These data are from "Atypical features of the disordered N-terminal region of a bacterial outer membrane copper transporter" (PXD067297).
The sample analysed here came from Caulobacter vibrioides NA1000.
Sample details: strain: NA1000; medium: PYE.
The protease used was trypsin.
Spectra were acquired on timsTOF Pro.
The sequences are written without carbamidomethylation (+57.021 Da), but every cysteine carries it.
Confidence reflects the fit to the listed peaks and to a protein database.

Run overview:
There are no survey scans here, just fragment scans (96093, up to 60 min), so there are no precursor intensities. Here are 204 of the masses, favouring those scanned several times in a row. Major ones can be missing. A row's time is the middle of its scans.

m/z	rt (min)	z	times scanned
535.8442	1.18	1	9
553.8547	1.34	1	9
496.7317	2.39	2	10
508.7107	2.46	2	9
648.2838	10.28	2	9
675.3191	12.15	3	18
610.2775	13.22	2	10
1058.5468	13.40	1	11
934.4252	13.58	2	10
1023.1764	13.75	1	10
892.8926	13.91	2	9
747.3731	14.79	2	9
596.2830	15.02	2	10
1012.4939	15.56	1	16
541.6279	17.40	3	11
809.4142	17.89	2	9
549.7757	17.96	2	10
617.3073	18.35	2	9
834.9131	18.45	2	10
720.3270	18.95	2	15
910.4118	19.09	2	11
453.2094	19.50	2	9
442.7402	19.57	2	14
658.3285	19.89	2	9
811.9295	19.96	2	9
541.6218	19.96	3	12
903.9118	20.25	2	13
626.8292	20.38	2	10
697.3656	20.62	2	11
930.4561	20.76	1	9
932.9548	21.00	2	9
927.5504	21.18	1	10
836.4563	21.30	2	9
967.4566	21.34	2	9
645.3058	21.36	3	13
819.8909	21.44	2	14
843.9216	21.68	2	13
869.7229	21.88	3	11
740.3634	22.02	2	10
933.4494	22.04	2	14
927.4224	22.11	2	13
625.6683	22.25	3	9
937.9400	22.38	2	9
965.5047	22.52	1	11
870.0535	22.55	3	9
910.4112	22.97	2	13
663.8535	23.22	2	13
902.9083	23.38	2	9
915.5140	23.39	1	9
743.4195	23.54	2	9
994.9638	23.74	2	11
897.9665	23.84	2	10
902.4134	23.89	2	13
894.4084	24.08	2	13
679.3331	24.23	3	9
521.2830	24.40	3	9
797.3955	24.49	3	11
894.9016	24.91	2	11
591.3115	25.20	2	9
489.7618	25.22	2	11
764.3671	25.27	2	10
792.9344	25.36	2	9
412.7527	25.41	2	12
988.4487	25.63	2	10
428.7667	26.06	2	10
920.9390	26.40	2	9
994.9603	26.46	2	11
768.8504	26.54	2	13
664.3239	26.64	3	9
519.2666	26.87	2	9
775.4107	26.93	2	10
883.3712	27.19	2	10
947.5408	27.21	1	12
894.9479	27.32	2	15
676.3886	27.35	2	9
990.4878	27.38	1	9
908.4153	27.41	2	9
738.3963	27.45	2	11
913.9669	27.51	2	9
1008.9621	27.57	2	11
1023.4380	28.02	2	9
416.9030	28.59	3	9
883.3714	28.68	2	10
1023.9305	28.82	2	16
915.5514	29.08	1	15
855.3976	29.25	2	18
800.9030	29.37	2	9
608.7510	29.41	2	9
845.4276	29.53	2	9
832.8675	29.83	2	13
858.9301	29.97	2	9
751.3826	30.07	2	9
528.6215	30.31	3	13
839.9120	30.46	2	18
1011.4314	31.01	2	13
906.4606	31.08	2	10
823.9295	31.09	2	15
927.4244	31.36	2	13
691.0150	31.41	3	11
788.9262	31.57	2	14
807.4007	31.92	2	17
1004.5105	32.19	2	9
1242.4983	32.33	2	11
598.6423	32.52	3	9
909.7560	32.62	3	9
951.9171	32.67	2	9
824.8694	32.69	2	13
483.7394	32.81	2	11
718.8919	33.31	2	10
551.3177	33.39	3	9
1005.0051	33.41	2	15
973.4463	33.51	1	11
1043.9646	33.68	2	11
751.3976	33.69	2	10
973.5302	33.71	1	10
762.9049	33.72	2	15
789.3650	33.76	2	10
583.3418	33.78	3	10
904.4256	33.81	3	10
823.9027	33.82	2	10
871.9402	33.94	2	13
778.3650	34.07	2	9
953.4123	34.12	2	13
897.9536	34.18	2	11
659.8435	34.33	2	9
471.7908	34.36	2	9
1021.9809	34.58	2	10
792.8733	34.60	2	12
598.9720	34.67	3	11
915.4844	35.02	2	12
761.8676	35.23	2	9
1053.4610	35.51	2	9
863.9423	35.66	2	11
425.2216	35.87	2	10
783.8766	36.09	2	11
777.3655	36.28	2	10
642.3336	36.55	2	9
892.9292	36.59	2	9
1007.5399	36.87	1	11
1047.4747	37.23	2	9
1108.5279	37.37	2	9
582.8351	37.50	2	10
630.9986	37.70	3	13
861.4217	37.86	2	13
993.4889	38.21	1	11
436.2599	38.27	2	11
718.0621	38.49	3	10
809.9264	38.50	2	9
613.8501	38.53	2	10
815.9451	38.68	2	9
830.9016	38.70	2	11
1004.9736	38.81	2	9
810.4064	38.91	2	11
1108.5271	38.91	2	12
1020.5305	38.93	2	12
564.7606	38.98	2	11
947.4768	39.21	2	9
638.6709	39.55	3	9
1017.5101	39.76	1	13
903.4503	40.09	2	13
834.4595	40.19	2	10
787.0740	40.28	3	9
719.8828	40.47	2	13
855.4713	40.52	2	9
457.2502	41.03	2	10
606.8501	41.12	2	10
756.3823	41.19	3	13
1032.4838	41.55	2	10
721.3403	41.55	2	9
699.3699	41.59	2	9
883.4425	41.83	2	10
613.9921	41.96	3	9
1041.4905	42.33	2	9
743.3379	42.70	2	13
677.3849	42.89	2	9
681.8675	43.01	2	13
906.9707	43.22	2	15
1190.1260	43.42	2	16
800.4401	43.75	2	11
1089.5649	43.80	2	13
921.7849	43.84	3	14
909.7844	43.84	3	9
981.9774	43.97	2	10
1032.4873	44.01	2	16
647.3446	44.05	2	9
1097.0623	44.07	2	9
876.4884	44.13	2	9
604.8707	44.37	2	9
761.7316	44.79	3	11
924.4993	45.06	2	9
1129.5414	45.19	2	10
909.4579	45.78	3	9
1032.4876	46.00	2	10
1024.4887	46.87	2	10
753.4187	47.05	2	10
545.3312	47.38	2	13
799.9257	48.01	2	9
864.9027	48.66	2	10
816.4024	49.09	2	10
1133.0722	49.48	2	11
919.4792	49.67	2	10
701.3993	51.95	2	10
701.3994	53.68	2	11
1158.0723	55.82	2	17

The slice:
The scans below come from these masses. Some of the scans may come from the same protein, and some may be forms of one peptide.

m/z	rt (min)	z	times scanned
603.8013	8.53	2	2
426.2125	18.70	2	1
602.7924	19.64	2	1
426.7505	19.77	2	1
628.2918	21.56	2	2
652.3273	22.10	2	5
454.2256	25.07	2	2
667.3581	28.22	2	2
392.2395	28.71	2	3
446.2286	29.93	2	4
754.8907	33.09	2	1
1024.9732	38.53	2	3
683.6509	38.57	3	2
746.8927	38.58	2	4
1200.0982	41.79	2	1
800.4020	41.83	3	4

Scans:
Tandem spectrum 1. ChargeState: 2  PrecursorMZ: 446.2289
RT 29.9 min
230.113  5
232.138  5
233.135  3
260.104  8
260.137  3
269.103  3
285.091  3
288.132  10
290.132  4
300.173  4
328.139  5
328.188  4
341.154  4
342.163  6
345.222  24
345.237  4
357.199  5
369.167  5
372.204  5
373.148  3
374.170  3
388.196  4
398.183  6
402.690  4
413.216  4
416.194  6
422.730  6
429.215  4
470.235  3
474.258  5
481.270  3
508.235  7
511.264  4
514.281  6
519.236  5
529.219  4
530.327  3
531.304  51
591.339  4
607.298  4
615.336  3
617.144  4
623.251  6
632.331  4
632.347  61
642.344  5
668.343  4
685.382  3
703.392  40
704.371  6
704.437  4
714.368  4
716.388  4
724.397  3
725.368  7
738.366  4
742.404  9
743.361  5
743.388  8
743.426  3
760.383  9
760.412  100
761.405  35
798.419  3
Match: MGATWLGR
ID confidence: very strong, 99%
Not ruled out: none in contention
Fragment matches: internal GAT (230.113) | y2 (232.138) | b3 (260.104) | internal TW-CO (260.137) | internal TW (288.132) | y3 (345.222) | y4-NH3 (514.281) | b5-H2O (529.219) | y4 (531.304) | y5-NH3 (615.336) | y5 (632.347) | y6-H2O (685.382) | y6 (703.392) | y7-H2O (742.404) | y7-NH3 (743.388) | y7 (760.412)

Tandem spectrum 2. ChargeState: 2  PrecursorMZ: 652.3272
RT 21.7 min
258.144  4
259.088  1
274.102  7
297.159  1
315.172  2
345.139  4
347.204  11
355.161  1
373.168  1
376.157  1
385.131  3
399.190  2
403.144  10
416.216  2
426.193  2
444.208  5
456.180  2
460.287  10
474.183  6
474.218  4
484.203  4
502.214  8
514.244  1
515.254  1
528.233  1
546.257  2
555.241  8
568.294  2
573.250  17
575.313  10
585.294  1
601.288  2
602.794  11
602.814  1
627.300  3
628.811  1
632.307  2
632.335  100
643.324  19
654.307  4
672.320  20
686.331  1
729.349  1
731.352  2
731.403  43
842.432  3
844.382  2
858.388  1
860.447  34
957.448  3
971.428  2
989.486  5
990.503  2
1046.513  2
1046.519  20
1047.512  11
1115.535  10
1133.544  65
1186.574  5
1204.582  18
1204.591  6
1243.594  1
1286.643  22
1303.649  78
Match: VASGEEVGDITAR
ID confidence: very strong, 99%
Not ruled out: none in contention
Fragment matches: b3 (258.144) | internal SGE (274.102) | b4-H2O (297.159) | internal ASGE (345.139) | y3 (347.204) | internal SGEE (403.144) | a5 (416.216) | b5-H2O (426.193) | b5 (444.208) | y4 (460.287) | b6-H2O (555.241) | b6 (573.250) | y5 (575.313) | y12(2+) (602.794) | y6 (632.335) | parent-H2O(2+) (643.324) | b7-H2O (654.307) | b7 (672.320) | b8 (729.349) | y7 (731.403) | y8-H2O (842.432) | y8 (860.447) | b10 (957.448) | y9 (989.486) | y10 (1046.513) | y11-H2O (1115.535) | y11 (1133.544) | y12-H2O (1186.574) | y12 (1204.582) | parent (1303.649)

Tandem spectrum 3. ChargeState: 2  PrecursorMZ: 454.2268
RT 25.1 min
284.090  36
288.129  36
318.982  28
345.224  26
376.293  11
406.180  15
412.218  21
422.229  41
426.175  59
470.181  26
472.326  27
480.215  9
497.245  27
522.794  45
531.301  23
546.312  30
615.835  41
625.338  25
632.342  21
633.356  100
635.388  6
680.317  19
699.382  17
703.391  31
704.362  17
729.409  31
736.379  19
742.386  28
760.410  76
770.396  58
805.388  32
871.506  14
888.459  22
Against scan 1, this peptide measures about 16.00 Da heavier. The peaks in common include that scan's y3, y4, y5, y6 and y7.
Match: M[Oxidation]GATWLGR
ID confidence: very strong, 99%
Not ruled out: none in contention
Fragment matches: y3 (345.224) | parent-CH4SO(2+) (422.229) | y4 (531.301) | y5 (632.342) | y6 (703.391) | y7-H2O (742.386) | y7 (760.410)

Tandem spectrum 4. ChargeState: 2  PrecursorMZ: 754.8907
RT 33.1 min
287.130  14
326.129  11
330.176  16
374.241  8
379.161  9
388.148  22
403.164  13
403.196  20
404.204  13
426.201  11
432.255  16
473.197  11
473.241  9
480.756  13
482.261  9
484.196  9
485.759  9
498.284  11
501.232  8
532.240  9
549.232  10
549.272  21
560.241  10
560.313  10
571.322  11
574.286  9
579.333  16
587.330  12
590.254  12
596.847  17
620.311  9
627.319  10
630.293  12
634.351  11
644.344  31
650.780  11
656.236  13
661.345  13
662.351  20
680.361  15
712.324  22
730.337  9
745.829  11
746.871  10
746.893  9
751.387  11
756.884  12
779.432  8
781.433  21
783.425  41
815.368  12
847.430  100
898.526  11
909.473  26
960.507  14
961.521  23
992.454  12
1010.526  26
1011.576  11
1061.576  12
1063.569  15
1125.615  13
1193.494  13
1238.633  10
Match: GLNYTLPM[Oxidation]ASAQVK
ID confidence: strong, 90%
Not ruled out: none in contention
Fragment matches: y3 (374.241) | internal NYT (379.161) | internal PM[Oxidation]AS (403.164) | y9(2+) (480.756) | b5-NH3 (532.240) | b5 (549.272) | b6-H2O (644.344) | b6 (662.351) | y8 (847.430) | y9 (960.507) | y10 (1061.576)

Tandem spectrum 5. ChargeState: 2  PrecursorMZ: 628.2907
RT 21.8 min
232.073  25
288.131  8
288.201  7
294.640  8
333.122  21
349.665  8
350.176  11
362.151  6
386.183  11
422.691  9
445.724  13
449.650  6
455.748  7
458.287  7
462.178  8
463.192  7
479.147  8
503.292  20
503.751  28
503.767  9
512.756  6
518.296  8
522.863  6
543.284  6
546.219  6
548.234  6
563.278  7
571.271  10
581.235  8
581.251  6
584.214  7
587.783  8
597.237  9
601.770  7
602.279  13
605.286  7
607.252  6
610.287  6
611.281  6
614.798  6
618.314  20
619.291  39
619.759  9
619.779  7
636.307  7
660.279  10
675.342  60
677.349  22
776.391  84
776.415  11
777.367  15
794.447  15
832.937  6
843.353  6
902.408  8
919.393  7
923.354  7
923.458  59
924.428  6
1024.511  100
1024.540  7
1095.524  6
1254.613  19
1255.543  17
Match: CATFTGDQSLR
ID confidence: very strong, 99%
Not ruled out: none in contention
Fragment matches: b2 (232.073) | y2 (288.201) | b3 (333.122) | b4-H2O (462.178) | y4 (503.292) | y9-H2O(2+) (503.751) | y9(2+) (512.756) | b5 (581.235) | y5 (618.314) | parent-H2O(2+) (619.291) | parent-NH3(2+) (619.779) | y6 (675.342) | y7 (776.391) | y8 (923.458) | y9 (1024.511) | y10 (1095.524)

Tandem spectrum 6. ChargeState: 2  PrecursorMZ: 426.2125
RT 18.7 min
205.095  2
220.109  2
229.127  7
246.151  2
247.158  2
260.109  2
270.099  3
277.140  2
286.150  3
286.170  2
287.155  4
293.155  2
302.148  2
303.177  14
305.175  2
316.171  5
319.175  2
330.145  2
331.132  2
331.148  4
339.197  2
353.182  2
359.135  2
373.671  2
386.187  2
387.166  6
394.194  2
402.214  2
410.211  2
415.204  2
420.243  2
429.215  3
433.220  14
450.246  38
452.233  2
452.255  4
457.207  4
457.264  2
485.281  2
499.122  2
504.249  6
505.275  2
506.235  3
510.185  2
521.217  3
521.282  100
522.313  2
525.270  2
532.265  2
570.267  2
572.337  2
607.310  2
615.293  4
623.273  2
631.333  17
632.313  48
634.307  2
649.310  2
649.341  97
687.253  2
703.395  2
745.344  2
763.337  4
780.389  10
Match: AMQAFGAR
ID confidence: very strong, 99%
Not ruled out: none in contention
Fragment matches: internal FG (205.095) | y2-NH3 (229.127) | y3-NH3 (286.150) | y3 (303.177) | y4-NH3 (433.220) | y4 (450.246) | y5 (521.282) | y6-NH3 (632.313) | y6 (649.341) | y7 (780.389)

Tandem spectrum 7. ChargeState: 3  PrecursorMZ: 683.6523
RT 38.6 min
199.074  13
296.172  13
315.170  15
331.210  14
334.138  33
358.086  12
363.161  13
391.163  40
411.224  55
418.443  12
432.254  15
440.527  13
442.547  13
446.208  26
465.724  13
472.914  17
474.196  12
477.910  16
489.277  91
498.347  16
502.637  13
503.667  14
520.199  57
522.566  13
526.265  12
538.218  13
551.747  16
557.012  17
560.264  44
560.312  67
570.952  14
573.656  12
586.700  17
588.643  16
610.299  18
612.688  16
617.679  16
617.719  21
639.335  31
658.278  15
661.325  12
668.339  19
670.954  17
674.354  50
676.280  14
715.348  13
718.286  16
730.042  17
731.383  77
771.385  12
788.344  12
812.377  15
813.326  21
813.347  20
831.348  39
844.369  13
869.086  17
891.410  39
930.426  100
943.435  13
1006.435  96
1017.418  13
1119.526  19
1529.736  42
Match: GGFEEPVDVIDCGNAGTGVR
ID confidence: very strong, 99%
Not ruled out: none in contention
Fragment matches: y3 (331.210) | internal GFE (334.138) | b4 (391.163) | internal PVDV (411.224) | y4 (432.254) | y9(2+) (446.208) | y5 (489.277) | b5 (520.199) | y11-NH3(2+) (551.747) | y11(2+) (560.264) | y6 (560.312) | internal PVDVID (639.335) | y7 (674.354) | y8 (731.383) | b8-H2O (813.347) | b8 (831.348) | y9 (891.410) | b9 (930.426) | y10 (1006.435) | y11 (1119.526) | y15 (1529.736)

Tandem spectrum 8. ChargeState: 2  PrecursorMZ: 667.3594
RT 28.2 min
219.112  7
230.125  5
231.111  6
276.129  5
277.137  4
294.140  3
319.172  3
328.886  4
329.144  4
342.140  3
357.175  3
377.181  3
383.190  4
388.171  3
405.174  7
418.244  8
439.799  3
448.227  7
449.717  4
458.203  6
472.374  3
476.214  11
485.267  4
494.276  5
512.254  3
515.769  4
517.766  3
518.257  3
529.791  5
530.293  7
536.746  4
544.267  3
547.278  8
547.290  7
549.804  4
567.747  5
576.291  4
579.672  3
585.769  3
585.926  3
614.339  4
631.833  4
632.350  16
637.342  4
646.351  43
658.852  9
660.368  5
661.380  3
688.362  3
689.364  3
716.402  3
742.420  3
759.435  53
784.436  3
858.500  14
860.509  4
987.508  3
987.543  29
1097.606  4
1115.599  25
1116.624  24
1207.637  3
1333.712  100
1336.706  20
Match: AFGAEVIVEDRK
ID confidence: very strong, 99%
Not ruled out: none in contention
Fragment matches: b2 (219.112) | b3 (276.129) | internal GAEV (357.175) | internal FGAE (405.174) | y3 (418.244) | b5-H2O (458.203) | b5 (476.214) | y8-H2O(2+) (485.267) | y8(2+) (494.276) | y9(2+) (529.791) | y4 (547.278) | y11(2+) (631.833) | y5 (646.351) | parent-NH3(2+) (658.852) | a7 (660.368) | b7 (688.362) | y6-NH3 (742.420) | y6 (759.435) | y7 (858.500) | y8 (987.543) | y10-H2O (1097.606) | y10 (1115.599) | parent (1333.712)

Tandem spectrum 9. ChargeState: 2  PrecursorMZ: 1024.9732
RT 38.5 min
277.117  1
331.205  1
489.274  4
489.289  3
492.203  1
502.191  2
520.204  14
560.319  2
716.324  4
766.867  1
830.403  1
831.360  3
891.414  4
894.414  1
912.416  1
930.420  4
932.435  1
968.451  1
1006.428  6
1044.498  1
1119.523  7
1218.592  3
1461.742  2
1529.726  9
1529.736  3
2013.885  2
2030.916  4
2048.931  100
The same neutral mass as scan 7, at another charge and at about the same time. The peaks in common include that scan's b9, y3, y5, y6, y9, y10, y11 and y15.
Match: GGFEEPVDVIDCGNAGTGVR
ID confidence: very strong, 99%
Not ruled out: none in contention
Fragment matches: y3 (331.205) | y5 (489.274) | b5-H2O (502.191) | b5 (520.204) | y6 (560.319) | b7 (716.324) | b8 (831.360) | y9 (891.414) | y17(2+) (894.414) | b9-H2O (912.416) | b9 (930.420) | y10 (1006.428) | y11 (1119.523) | y12 (1218.592) | y15 (1529.736) | parent (2048.931)

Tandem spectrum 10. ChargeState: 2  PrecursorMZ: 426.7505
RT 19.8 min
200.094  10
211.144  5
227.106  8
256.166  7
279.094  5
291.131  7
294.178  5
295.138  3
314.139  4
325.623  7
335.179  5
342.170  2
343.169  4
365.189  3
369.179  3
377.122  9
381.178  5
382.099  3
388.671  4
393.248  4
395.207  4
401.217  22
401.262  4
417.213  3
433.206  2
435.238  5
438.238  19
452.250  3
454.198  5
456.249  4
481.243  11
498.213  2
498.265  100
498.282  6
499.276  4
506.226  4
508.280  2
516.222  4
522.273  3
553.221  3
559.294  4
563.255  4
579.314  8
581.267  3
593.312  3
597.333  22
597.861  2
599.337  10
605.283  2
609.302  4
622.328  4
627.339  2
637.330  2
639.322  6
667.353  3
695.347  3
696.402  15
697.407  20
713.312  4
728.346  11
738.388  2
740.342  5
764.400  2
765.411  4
Match: GVVVPPER
ID confidence: very strong, 98%
Not ruled out: none in contention
Fragment matches: b3 (256.166) | internal VPP (294.178) | internal VVPP (393.248) | y3 (401.217) | y4-NH3 (481.243) | y4 (498.265) | y5-H2O (579.314) | y5 (597.333) | y6 (696.402)

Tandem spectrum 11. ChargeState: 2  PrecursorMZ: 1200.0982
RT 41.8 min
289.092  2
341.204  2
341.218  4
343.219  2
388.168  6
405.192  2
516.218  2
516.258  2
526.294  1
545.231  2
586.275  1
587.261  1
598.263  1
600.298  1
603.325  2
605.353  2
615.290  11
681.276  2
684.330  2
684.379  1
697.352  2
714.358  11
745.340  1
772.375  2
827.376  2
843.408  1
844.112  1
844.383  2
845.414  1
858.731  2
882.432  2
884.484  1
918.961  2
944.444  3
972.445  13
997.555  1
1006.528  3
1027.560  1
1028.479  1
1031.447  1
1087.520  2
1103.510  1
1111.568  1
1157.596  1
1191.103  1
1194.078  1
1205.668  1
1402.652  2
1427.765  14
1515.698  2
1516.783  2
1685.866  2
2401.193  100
Match: ACGVQVVEEPEGFIVTGTGQPPK
ID confidence: very strong, 99%
Not ruled out: none in contention
Fragment matches: b3 (289.092) | y3 (341.218) | b4 (388.168) | b5 (516.218) | y5 (526.294) | b6-NH3 (598.263) | b6 (615.290) | y7 (684.379) | b7 (714.358) | b8 (843.408) | y9 (884.484) | b9 (972.445) | y10 (997.555) | y19(2+) (1006.528) | parent-H2O(2+) (1191.103) | b13 (1402.652) | y14 (1427.765) | b14 (1515.698) | y16 (1685.866)

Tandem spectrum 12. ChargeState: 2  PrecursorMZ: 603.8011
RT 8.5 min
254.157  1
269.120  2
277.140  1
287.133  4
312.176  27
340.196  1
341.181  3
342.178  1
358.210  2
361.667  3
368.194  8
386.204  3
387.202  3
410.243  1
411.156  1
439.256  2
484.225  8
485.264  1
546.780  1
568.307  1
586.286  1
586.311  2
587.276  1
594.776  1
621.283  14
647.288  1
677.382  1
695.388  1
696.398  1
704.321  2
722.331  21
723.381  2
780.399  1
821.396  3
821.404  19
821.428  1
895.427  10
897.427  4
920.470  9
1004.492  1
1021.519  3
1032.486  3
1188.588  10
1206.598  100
Match: GGATVVTHGDHR
ID confidence: very strong, 99%
Not ruled out: none in contention
Fragment matches: b4-H2O (269.120) | b4 (287.133) | y2 (312.176) | a5 (358.210) | y6(2+) (361.667) | b5-H2O (368.194) | b5 (386.204) | y4 (484.225) | b6 (485.264) | y10(2+) (546.780) | b7-H2O (568.307) | b7 (586.311) | y5 (621.283) | a8 (695.388) | y6-H2O (704.321) | y6 (722.331) | b8 (723.381) | b9 (780.399) | y7 (821.404) | b10 (895.427) | y8 (920.470) | y9-NH3 (1004.492) | y9 (1021.519) | b11 (1032.486) | parent (1206.598)

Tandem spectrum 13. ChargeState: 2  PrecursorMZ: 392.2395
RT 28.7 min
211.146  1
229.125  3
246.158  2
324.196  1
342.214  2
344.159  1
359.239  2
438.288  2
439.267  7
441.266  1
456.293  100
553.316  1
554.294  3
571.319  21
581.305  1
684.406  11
Match: VLDPLAR
ID confidence: very strong, 99%
Not ruled out: none in contention
Fragment matches: internal PL (211.146) | y2 (246.158) | y3-NH3 (342.214) | y3 (359.239) | y4-NH3 (439.267) | y4 (456.293) | y5-H2O (553.316) | y5-NH3 (554.294) | y5 (571.319) | y6 (684.406)

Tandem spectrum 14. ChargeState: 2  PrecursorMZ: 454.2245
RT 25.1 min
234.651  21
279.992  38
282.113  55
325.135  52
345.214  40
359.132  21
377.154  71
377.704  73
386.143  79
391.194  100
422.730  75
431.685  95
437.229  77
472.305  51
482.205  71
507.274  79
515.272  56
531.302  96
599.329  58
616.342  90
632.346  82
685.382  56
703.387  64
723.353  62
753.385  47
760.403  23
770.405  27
Same precursor as scan 3 and at about the same time. Shared peaks include scan 3's y4, y5, y6 and y7.
Match: M[Oxidation]GATWLGR
ID confidence: very strong, 99%
Not ruled out: none in contention
Fragment matches: b4-H2O (359.132) | b4 (377.154) | y4 (531.302) | y5 (632.346) | y6-H2O (685.382) | y6 (703.387) | y7 (760.403)

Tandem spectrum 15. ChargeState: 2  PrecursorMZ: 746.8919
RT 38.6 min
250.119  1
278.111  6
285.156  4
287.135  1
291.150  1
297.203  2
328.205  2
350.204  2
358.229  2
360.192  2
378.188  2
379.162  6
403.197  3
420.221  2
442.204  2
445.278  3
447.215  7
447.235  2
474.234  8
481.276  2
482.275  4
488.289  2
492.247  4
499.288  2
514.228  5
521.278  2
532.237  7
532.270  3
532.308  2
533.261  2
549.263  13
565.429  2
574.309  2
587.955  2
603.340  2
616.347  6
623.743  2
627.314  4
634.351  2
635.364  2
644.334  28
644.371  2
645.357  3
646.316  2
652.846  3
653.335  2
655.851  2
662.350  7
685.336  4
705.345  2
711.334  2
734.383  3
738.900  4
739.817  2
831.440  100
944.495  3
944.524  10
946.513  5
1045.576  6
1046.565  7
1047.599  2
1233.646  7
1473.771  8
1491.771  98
Relative to scan 4, the neutral mass is about 16.00 Da lighter. Shared peaks include scan 4's b5 and b6. Moved by the same mass: that scan's y8 to 831.440, y9 to 944.524, y10 to 1045.576.
Match: GLNYTLPMASAQVK
ID confidence: very strong, 99%
Not ruled out: none in contention
Fragment matches: internal NY-CO (250.119) | internal NY (278.111) | b3 (285.156) | internal SAQ (287.135) | internal NYT (379.162) | y4 (445.278) | internal LNYT (492.247) | b5-NH3 (532.237) | y5 (532.308) | b5 (549.263) | y6 (603.340) | b6-H2O (644.334) | y12-H2O(2+) (652.846) | y12-NH3(2+) (653.335) | b6 (662.350) | y7 (734.383) | y8 (831.440) | y9 (944.524) | y10 (1045.576)

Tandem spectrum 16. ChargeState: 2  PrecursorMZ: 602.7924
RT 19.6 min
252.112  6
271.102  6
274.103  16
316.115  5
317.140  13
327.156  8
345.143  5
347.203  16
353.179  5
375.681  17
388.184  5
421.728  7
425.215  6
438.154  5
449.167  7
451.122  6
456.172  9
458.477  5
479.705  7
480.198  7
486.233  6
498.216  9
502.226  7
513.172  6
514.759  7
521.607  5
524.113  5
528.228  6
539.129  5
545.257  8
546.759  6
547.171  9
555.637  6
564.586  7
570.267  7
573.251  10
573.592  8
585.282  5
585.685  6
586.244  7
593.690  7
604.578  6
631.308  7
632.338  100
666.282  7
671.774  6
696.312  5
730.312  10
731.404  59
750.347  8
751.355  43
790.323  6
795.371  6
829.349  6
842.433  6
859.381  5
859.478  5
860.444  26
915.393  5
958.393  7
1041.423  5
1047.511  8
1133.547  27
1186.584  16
Relative to scan 2, the neutral mass is about 99.07 Da lighter. The peaks in common include that scan's y3, y6, y7, y8 and y11. Shifted by that mass: that scan's b5 to 345.143 (b4 here), b7 to 573.251 (b6 here).
Match: ASGEEVGDITAR
ID confidence: strong, 90%
Not ruled out: none in contention
Fragment matches: internal SGE (274.103) | internal GEE (316.115) | b4 (345.143) | y3 (347.203) | y8-H2O(2+) (421.728) | b5-H2O (456.172) | y10-H2O(2+) (514.759) | a6 (545.257) | b6 (573.251) | y6 (632.338) | y7 (731.404) | y8-H2O (842.433) | y8 (860.444) | y11 (1133.547)

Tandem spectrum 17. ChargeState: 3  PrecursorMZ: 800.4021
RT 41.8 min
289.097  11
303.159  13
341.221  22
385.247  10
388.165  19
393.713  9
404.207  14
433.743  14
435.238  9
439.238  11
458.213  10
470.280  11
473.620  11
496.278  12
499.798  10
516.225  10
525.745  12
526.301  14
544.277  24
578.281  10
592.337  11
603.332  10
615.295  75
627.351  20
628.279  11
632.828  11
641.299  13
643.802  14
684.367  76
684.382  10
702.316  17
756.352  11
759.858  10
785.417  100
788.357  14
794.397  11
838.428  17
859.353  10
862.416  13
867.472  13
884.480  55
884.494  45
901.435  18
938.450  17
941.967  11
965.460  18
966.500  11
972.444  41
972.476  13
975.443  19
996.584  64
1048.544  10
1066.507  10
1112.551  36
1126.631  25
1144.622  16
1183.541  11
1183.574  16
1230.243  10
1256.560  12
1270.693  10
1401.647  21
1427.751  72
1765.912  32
Same neutral mass as scan 11, at another charge and at about the same time. Shared peaks include scan 11's b5, b6, b9, y3, y5, y7, y9 and y14.
Match: ACGVQVVEEPEGFIVTGTGQPPK
ID confidence: very strong, 99%
Not ruled out: none in contention
Fragment matches: b3 (289.097) | y3 (341.221) | b4 (388.165) | y9-H2O(2+) (433.743) | b5 (516.225) | y5 (526.301) | internal PEGFI (544.277) | y12-H2O(2+) (592.337) | b6 (615.295) | y6 (627.351) | y7 (684.367) | y8 (785.417) | parent-H2O(3+) (794.397) | y9-NH3 (867.472) | y9 (884.480) | b9 (972.444) | y11-H2O (1126.631) | y11 (1144.622) | y14 (1427.751)

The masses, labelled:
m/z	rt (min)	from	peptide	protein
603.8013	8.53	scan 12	GGATVVTHGDHR	aroA
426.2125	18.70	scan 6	AMQAFGAR	aroA
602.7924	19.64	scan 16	ASGEEVGDITAR	aroA
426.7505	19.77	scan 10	GVVVPPER	aroA
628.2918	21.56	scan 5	CATFTGDQSLR	aroA
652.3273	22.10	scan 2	VASGEEVGDITAR	aroA
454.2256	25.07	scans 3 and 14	M[Oxidation]GATWLGR	aroA
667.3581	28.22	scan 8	AFGAEVIVEDRK	aroA
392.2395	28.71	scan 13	VLDPLAR	aroA
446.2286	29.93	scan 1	MGATWLGR	aroA
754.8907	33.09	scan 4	GLNYTLPM[Oxidation]ASAQVK	aroA
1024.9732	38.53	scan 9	GGFEEPVDVIDCGNAGTGVR	aroA
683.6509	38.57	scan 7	GGFEEPVDVIDCGNAGTGVR	aroA
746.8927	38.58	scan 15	GLNYTLPMASAQVK	aroA
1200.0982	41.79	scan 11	ACGVQVVEEPEGFIVTGTGQPPK	aroA
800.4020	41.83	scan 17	ACGVQVVEEPEGFIVTGTGQPPK	aroA

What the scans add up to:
- Scans 1, 2, 3, 4, 5, 6, 7, 8, 9, 10, 11, 12, 13, 14, 15, 16 and 17: 12 peptides of 3-phosphoshikimate 1-carboxyvinyltransferase (aroA, B8H6A8). These scans cover residues 58-65, 80-99, 111-121, 128-142, 158-171, 203-214, 292-304, 310-317 and 364-398 of its 443 residues.